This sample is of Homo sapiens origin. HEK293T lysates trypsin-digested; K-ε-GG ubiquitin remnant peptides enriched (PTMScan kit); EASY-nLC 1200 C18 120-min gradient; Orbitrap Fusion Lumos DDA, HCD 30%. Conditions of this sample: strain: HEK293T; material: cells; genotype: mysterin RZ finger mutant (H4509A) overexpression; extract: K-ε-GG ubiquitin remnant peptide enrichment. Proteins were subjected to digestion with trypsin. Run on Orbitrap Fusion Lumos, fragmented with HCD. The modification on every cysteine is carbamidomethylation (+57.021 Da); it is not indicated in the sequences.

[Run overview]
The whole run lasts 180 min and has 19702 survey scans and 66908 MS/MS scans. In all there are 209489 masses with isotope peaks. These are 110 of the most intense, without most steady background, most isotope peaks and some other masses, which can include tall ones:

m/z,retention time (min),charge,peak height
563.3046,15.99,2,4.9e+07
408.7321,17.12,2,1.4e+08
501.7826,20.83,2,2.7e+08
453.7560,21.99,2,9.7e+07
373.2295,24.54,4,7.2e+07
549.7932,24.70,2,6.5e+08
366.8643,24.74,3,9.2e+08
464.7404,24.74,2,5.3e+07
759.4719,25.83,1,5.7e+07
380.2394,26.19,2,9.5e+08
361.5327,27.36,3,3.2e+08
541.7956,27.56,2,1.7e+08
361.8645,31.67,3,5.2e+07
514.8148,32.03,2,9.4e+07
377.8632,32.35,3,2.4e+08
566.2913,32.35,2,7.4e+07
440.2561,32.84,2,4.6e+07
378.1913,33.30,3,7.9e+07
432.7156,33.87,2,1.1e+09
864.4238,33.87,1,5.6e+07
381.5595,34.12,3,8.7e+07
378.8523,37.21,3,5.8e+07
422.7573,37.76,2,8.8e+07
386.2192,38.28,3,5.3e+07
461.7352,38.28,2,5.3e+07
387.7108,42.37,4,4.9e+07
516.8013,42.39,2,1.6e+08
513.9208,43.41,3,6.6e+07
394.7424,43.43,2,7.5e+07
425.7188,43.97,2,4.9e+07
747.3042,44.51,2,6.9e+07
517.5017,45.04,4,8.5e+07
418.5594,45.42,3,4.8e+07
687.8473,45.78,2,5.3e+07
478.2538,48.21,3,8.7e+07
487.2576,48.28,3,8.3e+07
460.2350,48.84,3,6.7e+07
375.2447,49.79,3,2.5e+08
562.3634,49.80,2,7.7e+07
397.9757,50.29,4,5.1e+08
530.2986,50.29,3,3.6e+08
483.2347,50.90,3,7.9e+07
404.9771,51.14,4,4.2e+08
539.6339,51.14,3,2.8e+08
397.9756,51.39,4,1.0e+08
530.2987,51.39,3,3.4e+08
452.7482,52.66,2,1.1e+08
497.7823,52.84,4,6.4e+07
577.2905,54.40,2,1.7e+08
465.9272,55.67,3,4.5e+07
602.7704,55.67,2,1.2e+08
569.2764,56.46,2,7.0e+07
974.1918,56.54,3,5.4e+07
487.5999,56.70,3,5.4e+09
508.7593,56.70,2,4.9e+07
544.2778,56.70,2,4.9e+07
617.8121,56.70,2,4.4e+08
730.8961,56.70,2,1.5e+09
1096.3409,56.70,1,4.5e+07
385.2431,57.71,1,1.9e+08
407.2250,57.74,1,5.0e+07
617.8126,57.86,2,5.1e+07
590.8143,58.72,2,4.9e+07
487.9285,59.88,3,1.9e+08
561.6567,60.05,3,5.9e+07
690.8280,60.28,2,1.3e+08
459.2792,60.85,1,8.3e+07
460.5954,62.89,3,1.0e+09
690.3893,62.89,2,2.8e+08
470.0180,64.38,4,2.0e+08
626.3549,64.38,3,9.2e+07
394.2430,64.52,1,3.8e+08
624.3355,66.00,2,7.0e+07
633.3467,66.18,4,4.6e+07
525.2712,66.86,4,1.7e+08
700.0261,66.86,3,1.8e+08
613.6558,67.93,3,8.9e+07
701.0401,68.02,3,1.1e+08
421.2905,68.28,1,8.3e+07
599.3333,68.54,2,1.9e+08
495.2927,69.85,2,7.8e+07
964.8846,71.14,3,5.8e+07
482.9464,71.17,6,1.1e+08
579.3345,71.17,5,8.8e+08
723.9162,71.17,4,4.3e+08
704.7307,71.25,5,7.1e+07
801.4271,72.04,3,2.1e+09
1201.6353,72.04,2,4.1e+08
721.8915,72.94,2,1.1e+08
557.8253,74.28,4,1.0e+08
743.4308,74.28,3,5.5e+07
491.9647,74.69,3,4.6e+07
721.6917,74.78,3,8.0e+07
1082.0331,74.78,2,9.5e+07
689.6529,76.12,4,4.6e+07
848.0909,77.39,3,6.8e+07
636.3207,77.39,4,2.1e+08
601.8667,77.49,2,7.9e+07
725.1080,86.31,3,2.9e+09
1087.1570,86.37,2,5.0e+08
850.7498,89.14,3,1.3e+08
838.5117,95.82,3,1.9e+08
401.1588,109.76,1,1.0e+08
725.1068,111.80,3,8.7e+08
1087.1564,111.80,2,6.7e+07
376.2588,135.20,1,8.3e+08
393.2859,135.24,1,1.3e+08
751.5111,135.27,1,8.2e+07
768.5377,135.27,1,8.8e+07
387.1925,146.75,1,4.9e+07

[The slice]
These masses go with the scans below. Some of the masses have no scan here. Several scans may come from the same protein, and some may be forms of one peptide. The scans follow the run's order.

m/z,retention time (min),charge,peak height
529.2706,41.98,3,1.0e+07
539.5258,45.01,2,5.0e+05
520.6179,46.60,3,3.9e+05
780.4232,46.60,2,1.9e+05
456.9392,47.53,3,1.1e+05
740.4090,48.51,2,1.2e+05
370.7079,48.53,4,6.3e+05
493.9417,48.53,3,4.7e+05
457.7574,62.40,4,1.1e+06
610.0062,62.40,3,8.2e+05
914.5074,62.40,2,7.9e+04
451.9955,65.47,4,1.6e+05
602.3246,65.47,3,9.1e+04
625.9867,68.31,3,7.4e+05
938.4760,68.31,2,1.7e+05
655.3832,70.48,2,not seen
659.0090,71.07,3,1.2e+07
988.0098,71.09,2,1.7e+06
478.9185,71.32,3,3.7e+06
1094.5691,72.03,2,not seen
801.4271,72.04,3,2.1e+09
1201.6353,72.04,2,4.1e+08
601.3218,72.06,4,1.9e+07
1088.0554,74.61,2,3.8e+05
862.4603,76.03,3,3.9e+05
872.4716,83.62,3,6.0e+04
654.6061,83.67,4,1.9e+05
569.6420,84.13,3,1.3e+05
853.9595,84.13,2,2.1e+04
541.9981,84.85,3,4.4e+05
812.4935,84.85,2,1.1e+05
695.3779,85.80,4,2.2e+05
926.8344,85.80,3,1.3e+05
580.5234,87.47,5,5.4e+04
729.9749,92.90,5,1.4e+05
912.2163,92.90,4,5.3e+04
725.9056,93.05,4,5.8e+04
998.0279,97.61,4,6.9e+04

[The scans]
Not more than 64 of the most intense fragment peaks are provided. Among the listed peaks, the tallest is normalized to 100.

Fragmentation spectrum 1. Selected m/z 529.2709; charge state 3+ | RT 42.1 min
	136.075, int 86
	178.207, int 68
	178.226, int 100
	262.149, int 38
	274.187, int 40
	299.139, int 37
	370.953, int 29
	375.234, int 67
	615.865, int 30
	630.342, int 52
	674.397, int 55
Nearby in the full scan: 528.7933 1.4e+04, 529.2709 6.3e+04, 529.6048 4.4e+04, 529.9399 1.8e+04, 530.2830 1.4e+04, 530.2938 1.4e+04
Interpretation: YYKVDENGK(gg)ISR, 70% / YYK(gg)VDENGKISR, 20%
The site of the modification is ambiguous.
Matched peaks under the best match:
- imm. Y, 136.075
- y2, 262.149
- a2, 299.139
- y3, 375.234
- y10^2, 630.342
- y5, 674.397

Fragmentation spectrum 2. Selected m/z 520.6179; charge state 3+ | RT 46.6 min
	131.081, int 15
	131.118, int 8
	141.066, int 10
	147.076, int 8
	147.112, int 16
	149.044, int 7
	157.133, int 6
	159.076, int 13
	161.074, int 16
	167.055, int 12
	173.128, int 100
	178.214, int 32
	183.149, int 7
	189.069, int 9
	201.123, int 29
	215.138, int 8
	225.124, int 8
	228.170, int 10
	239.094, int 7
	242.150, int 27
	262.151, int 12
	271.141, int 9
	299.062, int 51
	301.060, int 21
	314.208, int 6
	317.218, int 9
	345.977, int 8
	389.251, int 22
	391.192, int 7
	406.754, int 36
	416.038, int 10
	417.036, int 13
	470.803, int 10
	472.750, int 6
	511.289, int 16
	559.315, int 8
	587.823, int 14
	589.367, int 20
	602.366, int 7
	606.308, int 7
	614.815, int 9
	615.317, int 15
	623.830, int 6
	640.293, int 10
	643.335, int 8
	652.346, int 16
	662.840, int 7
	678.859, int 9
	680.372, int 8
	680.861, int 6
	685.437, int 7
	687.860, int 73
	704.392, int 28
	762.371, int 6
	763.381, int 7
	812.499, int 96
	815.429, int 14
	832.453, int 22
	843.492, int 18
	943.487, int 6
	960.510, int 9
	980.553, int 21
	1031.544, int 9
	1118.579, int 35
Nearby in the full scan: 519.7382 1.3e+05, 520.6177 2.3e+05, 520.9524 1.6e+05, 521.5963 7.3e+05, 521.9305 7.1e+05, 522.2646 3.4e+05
Interpretation: SIIQSAQQDSIK(gg)K, 98%
Matched peaks:
- y1, 147.112
- a2, 173.128
- b2, 201.123
- b3, 314.208
- y2, 389.251
- b5-H2O, 511.289
- y4, 589.367
- y10-H2O^2, 614.815
- y11^2, 680.372
- y5, 704.392
- y6-NH3, 815.429
- y6, 832.453
- y7-NH3, 943.487
- y7, 960.510
- y8, 1031.544
- y9, 1118.579

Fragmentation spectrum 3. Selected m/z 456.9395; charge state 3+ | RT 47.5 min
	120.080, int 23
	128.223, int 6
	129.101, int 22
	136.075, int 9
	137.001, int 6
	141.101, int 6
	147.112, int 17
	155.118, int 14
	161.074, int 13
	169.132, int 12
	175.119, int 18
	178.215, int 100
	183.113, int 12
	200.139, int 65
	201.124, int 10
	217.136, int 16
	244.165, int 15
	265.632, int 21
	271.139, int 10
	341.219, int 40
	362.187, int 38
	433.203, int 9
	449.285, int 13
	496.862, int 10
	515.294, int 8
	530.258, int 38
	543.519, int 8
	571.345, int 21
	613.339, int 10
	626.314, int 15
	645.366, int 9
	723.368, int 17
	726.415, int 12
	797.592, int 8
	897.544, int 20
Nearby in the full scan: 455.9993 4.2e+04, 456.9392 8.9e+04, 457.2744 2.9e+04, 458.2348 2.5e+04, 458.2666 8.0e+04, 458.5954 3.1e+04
Interpretation: NILMSK(gg)VKPPK, 50% / NILMSKVK(gg)PPK, 50%
The site of the modification is ambiguous.
Matched peaks under the best match:
- y1-H2O, 129.101
- y1, 147.112
- a2, 200.139
- y2, 244.165
- b3, 341.219
- y7^2, 449.285
- y9^2, 571.345
- y7, 897.544

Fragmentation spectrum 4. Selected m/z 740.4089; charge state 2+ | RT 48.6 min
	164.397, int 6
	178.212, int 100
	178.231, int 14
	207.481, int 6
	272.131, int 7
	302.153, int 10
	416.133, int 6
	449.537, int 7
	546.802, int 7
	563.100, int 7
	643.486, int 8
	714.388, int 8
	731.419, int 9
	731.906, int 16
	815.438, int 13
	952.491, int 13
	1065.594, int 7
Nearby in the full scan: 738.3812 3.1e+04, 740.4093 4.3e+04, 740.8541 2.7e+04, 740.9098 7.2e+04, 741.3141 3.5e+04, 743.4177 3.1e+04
Interpretation: AVMLLHTHTITSR, 90%
Matched peaks:
- b3, 302.153
- y6, 714.388
- y7, 815.438
- y8, 952.491

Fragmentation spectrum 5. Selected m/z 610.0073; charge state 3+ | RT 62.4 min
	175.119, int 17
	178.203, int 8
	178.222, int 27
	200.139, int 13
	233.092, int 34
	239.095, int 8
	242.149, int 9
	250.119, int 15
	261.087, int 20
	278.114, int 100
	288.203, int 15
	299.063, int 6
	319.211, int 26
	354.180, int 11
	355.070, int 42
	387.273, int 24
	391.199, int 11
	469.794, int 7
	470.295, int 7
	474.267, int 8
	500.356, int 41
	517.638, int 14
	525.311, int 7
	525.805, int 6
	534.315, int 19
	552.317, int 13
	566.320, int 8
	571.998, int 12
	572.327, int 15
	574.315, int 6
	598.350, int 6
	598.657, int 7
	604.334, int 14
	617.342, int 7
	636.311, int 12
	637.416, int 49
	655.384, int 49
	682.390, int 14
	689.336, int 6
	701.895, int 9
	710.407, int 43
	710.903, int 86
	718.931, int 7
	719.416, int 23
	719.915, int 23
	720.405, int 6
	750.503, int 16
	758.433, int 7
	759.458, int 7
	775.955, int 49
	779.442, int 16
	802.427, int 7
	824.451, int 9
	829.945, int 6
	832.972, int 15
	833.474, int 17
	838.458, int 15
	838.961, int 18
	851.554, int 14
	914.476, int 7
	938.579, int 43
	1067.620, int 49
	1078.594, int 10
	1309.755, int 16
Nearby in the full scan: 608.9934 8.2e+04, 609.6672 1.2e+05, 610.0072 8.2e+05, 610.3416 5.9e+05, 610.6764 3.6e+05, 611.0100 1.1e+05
Interpretation: YNIQK(gg)ESTLHLVLR, 99%
Matched peaks:
- y1, 175.119
- int IQ, 242.149
- a2, 250.119
- b2-NH3, 261.087
- b2, 278.114
- y2, 288.203
- y5^2, 319.211
- y3, 387.273
- b3, 391.199
- y8^2, 469.794
- y8^2+i, 470.295
- y4, 500.356
- y12^3, 517.638
- y9-H2O^2, 525.311
- y9-NH3^2, 525.805
- y9^2, 534.315
- parent-NH3^3, 604.334
- y5, 637.416
- y10^2, 655.384
- y11-H2O^2, 710.407
- y11-NH3^2, 710.903
- y11^2, 719.416
- y11^2+i, 719.915
- y6, 750.503
- y12^2, 775.955
- y13^2, 832.972
- y13^2+i, 833.474
- y7, 851.554
- y8, 938.579
- y9, 1067.620
- y10, 1309.755

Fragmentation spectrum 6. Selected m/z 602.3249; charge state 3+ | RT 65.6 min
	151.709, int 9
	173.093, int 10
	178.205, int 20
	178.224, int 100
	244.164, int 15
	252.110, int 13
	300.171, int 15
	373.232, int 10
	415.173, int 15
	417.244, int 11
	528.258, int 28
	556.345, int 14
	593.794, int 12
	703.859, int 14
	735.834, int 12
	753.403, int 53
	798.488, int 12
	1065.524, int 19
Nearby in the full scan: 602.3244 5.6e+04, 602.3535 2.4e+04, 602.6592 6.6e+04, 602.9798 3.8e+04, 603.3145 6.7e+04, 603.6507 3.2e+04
Interpretation: LWVVK(gg)FDKEEEIR, 85%
Matched peaks:
- b2, 300.171
- y3, 417.244
- y11^2, 753.403
- y8, 1065.524

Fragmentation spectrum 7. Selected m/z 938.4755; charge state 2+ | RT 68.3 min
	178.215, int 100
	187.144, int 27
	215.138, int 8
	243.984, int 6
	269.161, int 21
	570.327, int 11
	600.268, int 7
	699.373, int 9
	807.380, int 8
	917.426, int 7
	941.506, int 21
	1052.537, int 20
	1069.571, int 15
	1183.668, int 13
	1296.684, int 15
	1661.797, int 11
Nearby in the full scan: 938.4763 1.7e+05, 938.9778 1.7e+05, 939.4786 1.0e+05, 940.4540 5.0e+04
Interpretation: TLSDYNIQK(gg)ESTLHL, 99%
Matched peaks:
- a2, 187.144
- b2, 215.138
- y2, 269.161
- y5, 570.327
- y6, 699.373
- b7, 807.380
- b8-H2O, 917.426
- y7, 941.506
- y8-NH3, 1052.537
- y8, 1069.571
- y10, 1296.684
- y13, 1661.797

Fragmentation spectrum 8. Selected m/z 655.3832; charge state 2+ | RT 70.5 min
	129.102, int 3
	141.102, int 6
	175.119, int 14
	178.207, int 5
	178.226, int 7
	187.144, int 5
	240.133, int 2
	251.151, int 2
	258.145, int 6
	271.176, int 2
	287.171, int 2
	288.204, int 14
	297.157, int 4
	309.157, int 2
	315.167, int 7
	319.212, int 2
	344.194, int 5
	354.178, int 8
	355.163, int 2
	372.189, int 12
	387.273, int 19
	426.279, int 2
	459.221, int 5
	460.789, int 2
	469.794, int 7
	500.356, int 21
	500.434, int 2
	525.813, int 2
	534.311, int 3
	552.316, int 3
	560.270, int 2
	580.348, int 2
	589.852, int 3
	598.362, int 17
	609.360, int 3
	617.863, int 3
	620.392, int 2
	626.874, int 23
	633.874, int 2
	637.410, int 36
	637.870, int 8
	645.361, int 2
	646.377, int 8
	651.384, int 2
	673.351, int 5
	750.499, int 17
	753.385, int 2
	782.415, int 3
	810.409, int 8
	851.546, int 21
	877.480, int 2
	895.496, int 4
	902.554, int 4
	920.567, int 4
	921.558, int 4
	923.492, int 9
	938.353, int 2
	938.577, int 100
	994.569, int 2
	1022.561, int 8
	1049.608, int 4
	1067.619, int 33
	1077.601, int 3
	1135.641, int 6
Against scan 5, the neutral mass is about 518.25 Da lighter. Recurring here: scan 5's y5, y5^2, y6, y7, y8, y8^2, y9 and y9^2.
Interpretation: K(gg)ESTLHLVLR, 99%
Matched peaks:
- y1, 175.119
- int LH, 251.151
- y2-NH3, 271.176
- y2, 288.204
- y5^2, 319.212
- a2, 344.194
- b2-H2O, 354.178
- b2-NH3, 355.163
- b2, 372.189
- y3, 387.273
- y7^2, 426.279
- b3, 459.221
- y8-H2O^2, 460.789
- y8^2, 469.794
- y4, 500.356
- y9^2, 534.311
- b4, 560.270
- y5-NH3, 620.392
- y5, 637.410
- a5, 645.361
- parent-H2O^2, 646.377
- b5, 673.351
- y6, 750.499
- a6, 782.415
- b6, 810.409
- y7, 851.546
- a7, 895.496
- y8-H2O, 920.567
- y8-NH3, 921.558
- b7, 923.492
- y8, 938.577
- a8, 994.569
- b8, 1022.561
- y9-H2O, 1049.608
- y9, 1067.619
- b9, 1135.641

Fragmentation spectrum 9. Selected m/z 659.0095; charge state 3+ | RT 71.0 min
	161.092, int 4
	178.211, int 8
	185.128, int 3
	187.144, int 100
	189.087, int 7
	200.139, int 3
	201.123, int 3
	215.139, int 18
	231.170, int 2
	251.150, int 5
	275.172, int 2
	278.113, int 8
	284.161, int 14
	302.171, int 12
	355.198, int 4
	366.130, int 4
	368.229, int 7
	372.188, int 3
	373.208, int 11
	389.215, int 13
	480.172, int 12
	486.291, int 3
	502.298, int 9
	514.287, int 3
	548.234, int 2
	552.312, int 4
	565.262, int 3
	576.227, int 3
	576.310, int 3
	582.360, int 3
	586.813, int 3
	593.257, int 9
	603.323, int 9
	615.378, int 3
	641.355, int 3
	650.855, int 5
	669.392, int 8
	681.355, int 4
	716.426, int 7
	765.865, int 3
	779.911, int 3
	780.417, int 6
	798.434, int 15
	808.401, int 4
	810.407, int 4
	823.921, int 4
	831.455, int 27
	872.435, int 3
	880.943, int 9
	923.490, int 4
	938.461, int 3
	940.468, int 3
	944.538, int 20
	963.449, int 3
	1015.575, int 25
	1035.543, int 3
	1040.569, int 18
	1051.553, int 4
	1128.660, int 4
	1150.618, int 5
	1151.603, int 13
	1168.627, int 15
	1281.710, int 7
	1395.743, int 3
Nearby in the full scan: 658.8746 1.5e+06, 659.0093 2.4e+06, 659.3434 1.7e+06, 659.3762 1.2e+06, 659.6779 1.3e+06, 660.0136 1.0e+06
Compared with scan 7, this peptide measures about 99.07 Da heavier. Shared peaks include scan 7's b2. Moved by the same mass: that scan's y2 to 368.229 (y3 here), y5 to 669.392 (y6 here), y6 to 798.434 (y7 here), y7 to 1040.569 (y8 here), y8 to 1168.627 (y9 here).
Interpretation: TLSDYNIQK(gg)ESTLHLV, 99%
Matched peaks:
- int ST-CO, 161.092
- a2, 187.144
- int ST, 189.087
- int LS, 201.123
- b2, 215.139
- y2, 231.170
- int LH, 251.150
- int YN, 278.113
- b3-H2O, 284.161
- b3, 302.171
- int SDY, 366.130
- y3, 368.229
- int K(gg)E, 372.188
- int SDYN, 480.172
- y9-NH3^2, 576.310
- y5, 582.360
- y10^2, 641.355
- y6, 669.392
- y12^2, 779.911
- y7-H2O, 780.417
- y7, 798.434
- y14-NH3^2, 872.435
- y14^2, 880.943
- y8, 1040.569
- y9-H2O, 1150.618
- y9-NH3, 1151.603
- y9, 1168.627
- y10, 1281.710
- y11, 1395.743

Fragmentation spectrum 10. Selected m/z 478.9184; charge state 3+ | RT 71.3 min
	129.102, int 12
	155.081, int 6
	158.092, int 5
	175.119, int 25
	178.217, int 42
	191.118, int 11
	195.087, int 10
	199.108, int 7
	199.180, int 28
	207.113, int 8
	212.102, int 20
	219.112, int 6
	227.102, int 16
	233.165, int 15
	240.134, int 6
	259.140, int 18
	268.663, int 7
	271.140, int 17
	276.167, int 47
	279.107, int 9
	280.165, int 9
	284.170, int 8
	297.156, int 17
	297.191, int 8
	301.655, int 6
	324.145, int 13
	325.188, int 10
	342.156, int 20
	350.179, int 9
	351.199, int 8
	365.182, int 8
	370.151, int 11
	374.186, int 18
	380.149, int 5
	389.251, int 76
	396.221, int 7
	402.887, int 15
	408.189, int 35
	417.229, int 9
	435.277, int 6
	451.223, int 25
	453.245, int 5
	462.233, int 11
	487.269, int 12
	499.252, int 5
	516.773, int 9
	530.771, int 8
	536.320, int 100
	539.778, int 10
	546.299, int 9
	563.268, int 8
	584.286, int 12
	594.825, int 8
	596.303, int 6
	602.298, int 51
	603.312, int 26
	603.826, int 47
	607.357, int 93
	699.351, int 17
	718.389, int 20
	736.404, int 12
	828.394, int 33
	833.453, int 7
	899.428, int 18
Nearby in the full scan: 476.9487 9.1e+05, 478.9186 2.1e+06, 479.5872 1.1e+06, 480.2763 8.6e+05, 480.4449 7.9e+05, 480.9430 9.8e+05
Interpretation: MK(gg)IDPEAFITR, 99%
Matched peaks:
- y1-NH3, 158.092
- y1, 175.119
- int AF-CO, 191.118
- int PE-CO, 199.108
- int AF, 219.112
- int PE, 227.102
- y2-NH3, 259.140
- y4^2, 268.663
- y2, 276.167
- b4^2, 301.655
- b5^2, 350.179
- b2, 374.186
- y3, 389.251
- y7^2, 417.229
- b3, 487.269
- y4, 536.320
- b4-H2O, 584.286
- b4, 602.298
- y5, 607.357
- b5, 699.351
- y6-H2O, 718.389
- y6, 736.404
- b6, 828.394
- y7, 833.453
- b7, 899.428

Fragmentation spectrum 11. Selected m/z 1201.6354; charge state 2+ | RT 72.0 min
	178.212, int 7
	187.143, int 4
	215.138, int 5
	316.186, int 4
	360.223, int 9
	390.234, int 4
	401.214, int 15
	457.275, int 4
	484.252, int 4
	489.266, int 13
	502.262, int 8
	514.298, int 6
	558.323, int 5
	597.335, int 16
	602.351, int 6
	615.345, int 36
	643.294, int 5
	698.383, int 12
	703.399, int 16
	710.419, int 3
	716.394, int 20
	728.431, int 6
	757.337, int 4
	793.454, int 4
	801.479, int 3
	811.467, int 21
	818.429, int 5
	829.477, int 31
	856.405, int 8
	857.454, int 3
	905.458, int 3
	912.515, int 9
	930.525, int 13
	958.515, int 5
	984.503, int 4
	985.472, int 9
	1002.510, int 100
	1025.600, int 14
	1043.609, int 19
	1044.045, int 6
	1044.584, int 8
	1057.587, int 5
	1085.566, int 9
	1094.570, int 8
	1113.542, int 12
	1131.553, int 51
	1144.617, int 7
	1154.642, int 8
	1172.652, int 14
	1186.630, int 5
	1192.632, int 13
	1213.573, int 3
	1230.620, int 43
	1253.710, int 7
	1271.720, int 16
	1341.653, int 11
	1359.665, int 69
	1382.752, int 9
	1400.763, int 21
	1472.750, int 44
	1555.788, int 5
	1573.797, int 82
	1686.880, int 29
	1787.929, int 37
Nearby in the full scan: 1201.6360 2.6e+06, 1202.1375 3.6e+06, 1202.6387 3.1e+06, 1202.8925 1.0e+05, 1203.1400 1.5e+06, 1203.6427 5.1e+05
Interpretation: TLTGK(gg)TITLEVEPSDTIENVK, 99%
Matched peaks:
- a2, 187.143
- b2, 215.138
- b3, 316.186
- y3, 360.223
- int TGK(gg), 401.214
- int K(gg)TI, 457.275
- y4, 489.266
- int TGK(gg)T, 502.262
- int LTGK(gg), 514.298
- int K(gg)TIT, 558.323
- b5-H2O, 597.335
- y5, 602.351
- b5, 615.345
- int PSDTIE, 643.294
- b6-H2O, 698.383
- y6, 703.399
- b6, 716.394
- a7, 801.479
- b7-H2O, 811.467
- y7, 818.429
- b7, 829.477
- y8, 905.458
- b8-H2O, 912.515
- b8, 930.525
- y9-H2O, 984.503
- y9, 1002.510
- b9-H2O, 1025.600
- b9, 1043.609
- y18^2, 1044.045
- y19-H2O^2, 1085.566
- y19^2, 1094.570
- y10-H2O, 1113.542
- y10, 1131.553
- b10-H2O, 1154.642
- b10, 1172.652
- parent-H2O^2, 1192.632
- y11, 1230.620
- b11-H2O, 1253.710
- b11, 1271.720
- y12-H2O, 1341.653
- y12, 1359.665
- b12-H2O, 1382.752
- b12, 1400.763
- y13, 1472.750
- y14-H2O, 1555.788
- y14, 1573.797
- y15, 1686.880
- y16, 1787.929

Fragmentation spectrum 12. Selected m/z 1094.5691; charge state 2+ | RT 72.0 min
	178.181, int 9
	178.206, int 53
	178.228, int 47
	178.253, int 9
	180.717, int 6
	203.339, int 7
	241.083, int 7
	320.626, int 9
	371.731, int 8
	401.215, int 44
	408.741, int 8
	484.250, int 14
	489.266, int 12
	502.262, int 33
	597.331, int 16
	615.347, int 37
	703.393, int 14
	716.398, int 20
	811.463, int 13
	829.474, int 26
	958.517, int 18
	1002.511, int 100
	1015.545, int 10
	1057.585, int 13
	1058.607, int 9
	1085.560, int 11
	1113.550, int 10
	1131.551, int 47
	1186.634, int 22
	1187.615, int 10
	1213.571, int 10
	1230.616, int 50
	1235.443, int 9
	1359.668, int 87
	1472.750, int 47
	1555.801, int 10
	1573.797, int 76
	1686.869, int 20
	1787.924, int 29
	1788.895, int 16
Against scan 11, this peptide measures about 214.13 Da lighter. Recurring here: that scan's y9, y10, y11, y12, y13, y14, y15 and y16. Shifted by that mass: scan 11's b5 to 401.215 (b3 here), b6 to 502.262 (b4 here), b7 to 615.347 (b5 here), b8 to 716.398 (b6 here), b9 to 829.474 (b7 here).
Interpretation: TGK(gg)TITLEVEPSDTIENVK, 99%
Matched peaks:
- b3, 401.215
- b4-H2O, 484.250
- y4, 489.266
- b4, 502.262
- b5-H2O, 597.331
- b5, 615.347
- y6, 703.393
- b6, 716.398
- b7-H2O, 811.463
- b7, 829.474
- b8, 958.517
- y9, 1002.511
- y17^2, 1015.545
- b9, 1057.585
- parent-H2O^2, 1085.560
- y10-H2O, 1113.550
- y10, 1131.551
- b10, 1186.634
- y11, 1230.616
- y12, 1359.668
- y13, 1472.750
- y14-H2O, 1555.801
- y14, 1573.797
- y15, 1686.869
- y16, 1787.924

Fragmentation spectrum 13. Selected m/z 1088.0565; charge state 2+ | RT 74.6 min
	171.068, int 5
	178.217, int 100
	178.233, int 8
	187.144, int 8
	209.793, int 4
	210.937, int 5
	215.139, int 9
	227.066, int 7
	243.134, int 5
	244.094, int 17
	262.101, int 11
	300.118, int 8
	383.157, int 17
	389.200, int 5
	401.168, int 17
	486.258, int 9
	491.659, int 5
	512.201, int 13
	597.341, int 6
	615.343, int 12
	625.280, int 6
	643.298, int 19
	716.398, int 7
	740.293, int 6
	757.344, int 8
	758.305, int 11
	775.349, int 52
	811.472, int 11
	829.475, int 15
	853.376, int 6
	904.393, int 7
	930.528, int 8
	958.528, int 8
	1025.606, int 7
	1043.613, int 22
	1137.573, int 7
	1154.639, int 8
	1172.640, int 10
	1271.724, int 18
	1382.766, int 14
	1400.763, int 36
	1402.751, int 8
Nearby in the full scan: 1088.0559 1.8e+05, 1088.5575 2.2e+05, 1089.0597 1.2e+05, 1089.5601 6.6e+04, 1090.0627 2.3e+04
Relative to scan 11, this peptide measures about 227.16 Da lighter. Shared peaks include that scan's b5, b6, b7, b8, b9, b10, b11 and b12. Moved by the same mass: scan 11's y4 to 262.101 (y2 here), y9 to 775.349 (y7 here), y10 to 904.393 (y8 here).
Interpretation: TLTGK(gg)TITLEVEPSDTIEN, 99%
Matched peaks:
- a2, 187.144
- b2, 215.139
- int LE, 243.134
- y2-H2O, 244.094
- y2, 262.101
- int PSD, 300.118
- int PSDT, 401.168
- b5-H2O, 597.341
- b5, 615.343
- int PSDTIE, 643.298
- b6, 716.398
- y7-H2O, 757.344
- y7, 775.349
- b7-H2O, 811.472
- b7, 829.475
- y8, 904.393
- b8, 930.528
- b9-H2O, 1025.606
- b9, 1043.613
- b10-H2O, 1154.639
- b10, 1172.640
- b11, 1271.724
- b12-H2O, 1382.766
- b12, 1400.763

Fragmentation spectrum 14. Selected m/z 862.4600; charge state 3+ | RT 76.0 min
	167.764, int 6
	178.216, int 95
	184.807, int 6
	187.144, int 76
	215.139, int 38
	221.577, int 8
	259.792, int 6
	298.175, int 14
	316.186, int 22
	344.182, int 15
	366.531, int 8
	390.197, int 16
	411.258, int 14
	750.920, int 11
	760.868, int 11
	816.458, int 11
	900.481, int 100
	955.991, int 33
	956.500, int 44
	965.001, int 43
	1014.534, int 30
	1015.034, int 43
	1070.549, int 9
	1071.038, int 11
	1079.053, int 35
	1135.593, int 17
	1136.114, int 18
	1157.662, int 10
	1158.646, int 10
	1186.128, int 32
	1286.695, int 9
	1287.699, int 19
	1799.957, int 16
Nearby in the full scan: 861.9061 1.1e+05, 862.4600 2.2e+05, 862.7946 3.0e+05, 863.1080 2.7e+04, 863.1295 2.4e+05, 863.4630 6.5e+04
Interpretation: TITLEVEPSDTIENVKAK(gg)IQDK, 95% / TITLEVEPSDTIENVK(gg)AKIQDK, 5%
The site of the modification is ambiguous.
Matched peaks under the best match:
- a2, 187.144
- b2, 215.139
- b3-H2O, 298.175
- b3, 316.186
- int TLE, 344.182
- y3, 390.197
- b4-H2O, 411.258
- y12^2, 750.920
- y6, 816.458
- y15^2, 900.481
- y16-H2O^2, 955.991
- y16-H2O^2+i, 956.500
- y16^2, 965.001
- y17^2, 1014.534
- y17^2+i, 1015.034
- y18-NH3^2, 1070.549
- y18^2, 1079.053
- y19^2, 1135.593
- y9, 1157.662
- y20^2, 1186.128
- y10, 1286.695
- y15, 1799.957

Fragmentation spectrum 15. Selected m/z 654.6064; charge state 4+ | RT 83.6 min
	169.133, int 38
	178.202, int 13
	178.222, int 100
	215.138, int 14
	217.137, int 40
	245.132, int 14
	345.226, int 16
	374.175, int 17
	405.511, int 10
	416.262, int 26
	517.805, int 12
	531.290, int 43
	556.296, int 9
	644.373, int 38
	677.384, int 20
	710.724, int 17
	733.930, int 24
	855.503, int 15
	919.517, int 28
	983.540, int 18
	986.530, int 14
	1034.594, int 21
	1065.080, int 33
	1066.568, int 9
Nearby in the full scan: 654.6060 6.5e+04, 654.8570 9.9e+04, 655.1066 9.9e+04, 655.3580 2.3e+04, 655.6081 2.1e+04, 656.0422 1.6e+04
Interpretation: LMEIYQEK(gg)LYRPPPVLDALGR, 99%
Matched peaks:
- a2, 217.137
- b2, 245.132
- y3, 345.226
- b3, 374.175
- y4, 416.262
- y10^2, 517.805
- y5, 531.290
- y6, 644.373
- y12^2, 677.384
- y13^2, 733.930
- y15^2, 919.517
- y16^2, 983.540
- b15^2, 986.530
- y10, 1034.594
- y17^2, 1065.080

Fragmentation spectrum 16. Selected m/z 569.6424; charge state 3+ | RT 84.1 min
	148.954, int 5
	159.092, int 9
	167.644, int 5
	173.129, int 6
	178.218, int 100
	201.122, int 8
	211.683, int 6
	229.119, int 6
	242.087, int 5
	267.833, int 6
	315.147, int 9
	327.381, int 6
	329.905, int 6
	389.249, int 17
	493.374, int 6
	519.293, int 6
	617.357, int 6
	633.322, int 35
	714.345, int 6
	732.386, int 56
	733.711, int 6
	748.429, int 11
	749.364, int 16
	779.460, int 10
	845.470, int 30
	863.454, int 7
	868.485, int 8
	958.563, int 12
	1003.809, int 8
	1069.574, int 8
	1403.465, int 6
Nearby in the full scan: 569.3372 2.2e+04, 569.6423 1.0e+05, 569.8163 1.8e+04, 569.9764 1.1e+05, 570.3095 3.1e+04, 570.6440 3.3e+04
Interpretation: LSSFWQLIVDEK(gg)K, 90% / LSSFWQLIVDEKK(gg), 5%
The site of the modification is ambiguous.
Matched peaks under the best match:
- imm. W, 159.092
- a2, 173.129
- b2, 201.122
- y2, 389.249
- y4, 633.322
- y5, 732.386
- b6, 749.364
- y6, 845.470
- y7, 958.563
- y8-NH3, 1069.574

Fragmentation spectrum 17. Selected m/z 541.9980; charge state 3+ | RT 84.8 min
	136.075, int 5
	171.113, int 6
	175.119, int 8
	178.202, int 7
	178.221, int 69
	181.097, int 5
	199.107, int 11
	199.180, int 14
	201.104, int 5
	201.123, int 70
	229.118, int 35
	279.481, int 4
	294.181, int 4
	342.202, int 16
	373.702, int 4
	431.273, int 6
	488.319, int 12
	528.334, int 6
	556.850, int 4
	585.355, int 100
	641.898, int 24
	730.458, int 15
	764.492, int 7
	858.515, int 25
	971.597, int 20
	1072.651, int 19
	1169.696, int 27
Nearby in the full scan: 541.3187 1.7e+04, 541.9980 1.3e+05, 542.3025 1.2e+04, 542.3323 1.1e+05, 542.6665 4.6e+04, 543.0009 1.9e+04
Interpretation: DLILPTIQK(gg)SLLR, 99%
Matched peaks:
- int PT-CO, 171.113
- y1, 175.119
- int PT-H2O, 181.097
- int PT, 199.107
- a2, 201.123
- b2, 229.118
- b3, 342.202
- y4, 488.319
- y9^2, 585.355
- y10^2, 641.898
- y5, 730.458
- y6, 858.515
- y7, 971.597
- y8, 1072.651
- y9, 1169.696

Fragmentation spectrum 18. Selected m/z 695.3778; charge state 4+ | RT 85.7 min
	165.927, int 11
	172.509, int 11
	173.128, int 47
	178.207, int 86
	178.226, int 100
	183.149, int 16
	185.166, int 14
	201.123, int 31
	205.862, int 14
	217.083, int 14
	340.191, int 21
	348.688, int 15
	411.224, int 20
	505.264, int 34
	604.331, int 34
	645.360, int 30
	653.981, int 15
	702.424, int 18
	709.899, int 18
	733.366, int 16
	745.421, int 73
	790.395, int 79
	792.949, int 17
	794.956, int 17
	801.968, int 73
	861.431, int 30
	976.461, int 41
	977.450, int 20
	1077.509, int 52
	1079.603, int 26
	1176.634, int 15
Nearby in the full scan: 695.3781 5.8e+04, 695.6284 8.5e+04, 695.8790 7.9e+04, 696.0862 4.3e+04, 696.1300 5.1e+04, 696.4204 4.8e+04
Interpretation: TVLSSHK(gg)VLPLEALVTDAGEVTEAGK, 90%
Matched peaks:
- a2, 173.128
- b2, 201.123
- int TD, 217.083
- int PLEA, 411.224
- y5, 505.264
- y6, 604.331
- b12^2, 709.899
- y7, 733.366
- b13^2, 745.421
- y8, 790.395
- b14-H2O^2, 792.949
- b14^2, 801.968
- y9, 861.431
- y10, 976.461
- y11, 1077.509
- b9, 1079.603

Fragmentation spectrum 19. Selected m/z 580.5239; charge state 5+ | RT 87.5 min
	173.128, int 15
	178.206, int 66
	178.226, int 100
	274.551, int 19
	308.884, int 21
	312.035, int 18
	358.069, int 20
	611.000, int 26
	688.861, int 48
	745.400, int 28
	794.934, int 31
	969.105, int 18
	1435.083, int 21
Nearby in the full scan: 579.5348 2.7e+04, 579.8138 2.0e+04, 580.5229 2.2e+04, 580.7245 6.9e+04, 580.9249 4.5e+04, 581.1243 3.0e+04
Interpretation: LVEVQCLLLLEVLGGSHKHAVDGAVK(gg), 30% / LVEVQCLLLLEVLGGSHK(gg)HAVDGAVK, 30%
The site of the modification is ambiguous.
Matched peaks under the best match:
- y17^3, 611.000
- y13^2, 688.861
- y14^2, 745.400
- y15^2, 794.934

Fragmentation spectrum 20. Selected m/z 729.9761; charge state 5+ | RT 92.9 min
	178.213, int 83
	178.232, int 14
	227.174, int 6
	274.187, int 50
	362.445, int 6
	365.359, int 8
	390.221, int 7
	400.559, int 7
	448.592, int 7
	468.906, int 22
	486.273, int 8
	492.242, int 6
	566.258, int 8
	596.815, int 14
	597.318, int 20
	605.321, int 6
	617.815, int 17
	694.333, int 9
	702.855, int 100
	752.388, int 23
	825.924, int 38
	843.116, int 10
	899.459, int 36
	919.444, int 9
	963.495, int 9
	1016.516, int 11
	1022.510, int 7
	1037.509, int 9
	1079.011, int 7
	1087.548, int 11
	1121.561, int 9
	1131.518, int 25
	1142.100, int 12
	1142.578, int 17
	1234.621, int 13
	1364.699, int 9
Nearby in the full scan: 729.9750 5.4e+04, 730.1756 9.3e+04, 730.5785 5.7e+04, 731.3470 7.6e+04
Interpretation: LSQYLDSSQVK(gg)PLFQFFVPDALNDRHPDVR, 90%
Matched peaks:
- y2, 274.187
- y6^2, 390.221
- y12^3, 468.906
- y4, 486.273
- b4, 492.242
- y10^2, 596.815
- y10^2+i, 597.318
- b5, 605.321
- y12-NH3^2, 694.333
- y12^2, 702.855
- y13^2, 752.388
- y14^2, 825.924
- y15^2, 899.459
- y16^2, 963.495
- b10, 1121.561
- y19^2, 1142.100

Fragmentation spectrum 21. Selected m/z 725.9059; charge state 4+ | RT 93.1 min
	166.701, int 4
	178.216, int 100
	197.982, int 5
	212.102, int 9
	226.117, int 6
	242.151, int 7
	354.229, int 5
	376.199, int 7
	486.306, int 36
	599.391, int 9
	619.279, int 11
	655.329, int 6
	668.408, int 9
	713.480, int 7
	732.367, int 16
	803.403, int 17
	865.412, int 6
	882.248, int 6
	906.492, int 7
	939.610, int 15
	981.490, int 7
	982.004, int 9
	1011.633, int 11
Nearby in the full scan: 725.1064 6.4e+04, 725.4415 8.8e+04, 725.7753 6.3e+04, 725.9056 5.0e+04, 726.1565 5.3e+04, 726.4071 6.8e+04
Interpretation: VGIALKPFLPQLQTTFTK(gg)ALQDSNR, 60%
Matched peaks:
- int GIA, 242.151
- y3, 376.199
- int LKPF, 486.306
- y5, 619.279
- y6, 732.367
- y7, 803.403
- b9, 939.610
- y16^2, 981.490

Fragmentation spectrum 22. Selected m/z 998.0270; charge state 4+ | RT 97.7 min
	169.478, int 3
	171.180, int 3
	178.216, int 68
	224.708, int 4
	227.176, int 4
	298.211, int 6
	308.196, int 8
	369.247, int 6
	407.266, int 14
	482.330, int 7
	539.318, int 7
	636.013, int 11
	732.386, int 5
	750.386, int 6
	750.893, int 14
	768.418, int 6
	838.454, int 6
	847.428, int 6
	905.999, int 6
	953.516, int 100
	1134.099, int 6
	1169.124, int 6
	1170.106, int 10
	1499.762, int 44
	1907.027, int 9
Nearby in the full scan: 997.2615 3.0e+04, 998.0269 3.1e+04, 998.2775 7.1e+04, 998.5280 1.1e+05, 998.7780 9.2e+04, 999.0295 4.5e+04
Interpretation: LIAALSTPSQQVQESVASCLPPLVPAIK(gg)EDAGGMIQR, 60%
Matched peaks:
- b2, 227.176
- b3, 298.211
- int LPP, 308.196
- b4, 369.247
- int PPLV, 407.266
- b5, 482.330
- y17^3, 636.013
- y7, 732.386
- y13^2, 750.386
- y17^2, 953.516
- y21^2, 1169.124
- y13, 1499.762

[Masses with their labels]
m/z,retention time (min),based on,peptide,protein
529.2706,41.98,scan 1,YYKVDENGK(gg)ISR (site uncertain),RPS27A
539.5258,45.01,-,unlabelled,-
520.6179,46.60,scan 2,SIIQSAQQDSIK(gg)K,GCN1
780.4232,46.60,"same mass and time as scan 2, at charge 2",SIIQSAQQDSIK(gg)K,GCN1
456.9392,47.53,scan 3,NILMSK(gg)VKPPK (site uncertain),GCN1
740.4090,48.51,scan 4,AVMLLHTHTITSR,GCN1
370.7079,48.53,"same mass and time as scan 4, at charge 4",AVMLLHTHTITSR,GCN1
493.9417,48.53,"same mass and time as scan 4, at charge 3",AVMLLHTHTITSR,GCN1
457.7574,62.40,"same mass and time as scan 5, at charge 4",YNIQK(gg)ESTLHLVLR,RPS27A (or a close relative)
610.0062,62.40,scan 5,YNIQK(gg)ESTLHLVLR,RPS27A (or a close relative)
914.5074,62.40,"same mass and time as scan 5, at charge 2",YNIQK(gg)ESTLHLVLR,RPS27A (or a close relative)
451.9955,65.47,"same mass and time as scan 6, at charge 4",LWVVK(gg)FDKEEEIR,GCN1
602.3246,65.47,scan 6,LWVVK(gg)FDKEEEIR,GCN1
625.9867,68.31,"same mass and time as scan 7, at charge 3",TLSDYNIQK(gg)ESTLHL,RPS27A (or a close relative)
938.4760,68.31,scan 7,TLSDYNIQK(gg)ESTLHL,RPS27A (or a close relative)
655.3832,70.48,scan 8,K(gg)ESTLHLVLR,RPS27A (or a close relative)
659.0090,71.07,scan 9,TLSDYNIQK(gg)ESTLHLV,RPS27A (or a close relative)
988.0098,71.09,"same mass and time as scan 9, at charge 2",TLSDYNIQK(gg)ESTLHLV,RPS27A (or a close relative)
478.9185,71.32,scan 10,MK(gg)IDPEAFITR,GCN1
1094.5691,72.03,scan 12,TGK(gg)TITLEVEPSDTIENVK,RPS27A (or a close relative)
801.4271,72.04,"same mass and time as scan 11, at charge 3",TLTGK(gg)TITLEVEPSDTIENVK,RPS27A (or a close relative)
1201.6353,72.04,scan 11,TLTGK(gg)TITLEVEPSDTIENVK,RPS27A (or a close relative)
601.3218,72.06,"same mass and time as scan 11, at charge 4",TLTGK(gg)TITLEVEPSDTIENVK,RPS27A (or a close relative)
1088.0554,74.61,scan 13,TLTGK(gg)TITLEVEPSDTIEN,RPS27A (or a close relative)
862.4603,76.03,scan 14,TITLEVEPSDTIENVKAK(gg)IQDK (site uncertain),RPS27A (or a close relative)
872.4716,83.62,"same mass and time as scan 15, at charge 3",LMEIYQEK(gg)LYRPPPVLDALGR,GCN1
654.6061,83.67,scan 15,LMEIYQEK(gg)LYRPPPVLDALGR,GCN1
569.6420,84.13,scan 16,LSSFWQLIVDEK(gg)K (site uncertain),GCN1
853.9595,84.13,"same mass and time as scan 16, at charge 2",LSSFWQLIVDEK(gg)K (site uncertain),GCN1
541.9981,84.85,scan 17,DLILPTIQK(gg)SLLR,GCN1
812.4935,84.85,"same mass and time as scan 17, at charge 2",DLILPTIQK(gg)SLLR,GCN1
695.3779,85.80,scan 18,TVLSSHK(gg)VLPLEALVTDAGEVTEAGK,GCN1
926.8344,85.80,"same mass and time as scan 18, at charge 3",TVLSSHK(gg)VLPLEALVTDAGEVTEAGK,GCN1
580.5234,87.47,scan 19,LVEVQCLLLLEVLGGSHKHAVDGAVK(gg) (only a guess),"GCN1, if the peptide is right"
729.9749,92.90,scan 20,LSQYLDSSQVK(gg)PLFQFFVPDALNDRHPDVR,GCN1
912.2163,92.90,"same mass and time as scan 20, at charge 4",LSQYLDSSQVK(gg)PLFQFFVPDALNDRHPDVR,GCN1
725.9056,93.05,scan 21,VGIALKPFLPQLQTTFTK(gg)ALQDSNR (uncertain),"GCN1, if the peptide is right"
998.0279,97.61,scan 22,LIAALSTPSQQVQESVASCLPPLVPAIK(gg)EDAGGMIQR (uncertain),"GCN1, if the peptide is right"

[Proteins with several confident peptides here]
- Scans 1, 5, 7, 8, 9, 11, 12, 13 and 14: 9 peptides of Ubiquitin-ribosomal protein eS31 fusion protein (RPS27A, P62979). These scans cover residues 7-33, 55-72 and 105-116 of its 156 residues. 8 of the peptides could also come from a close relative.
- Scans 2, 3, 4, 6, 10, 15, 16, 17, 18 and 20: 10 peptides of Stalled ribosome sensor GCN1 (GCN1, Q92616). These scans cover residues 230-240, 260-272, 510-522, 610-635, 694-704, 777-789, 950-962, 1130-1142, 1201-1221 and 1244-1273 of its 2671 residues. Scans 19, 21 and 22 may belong here too.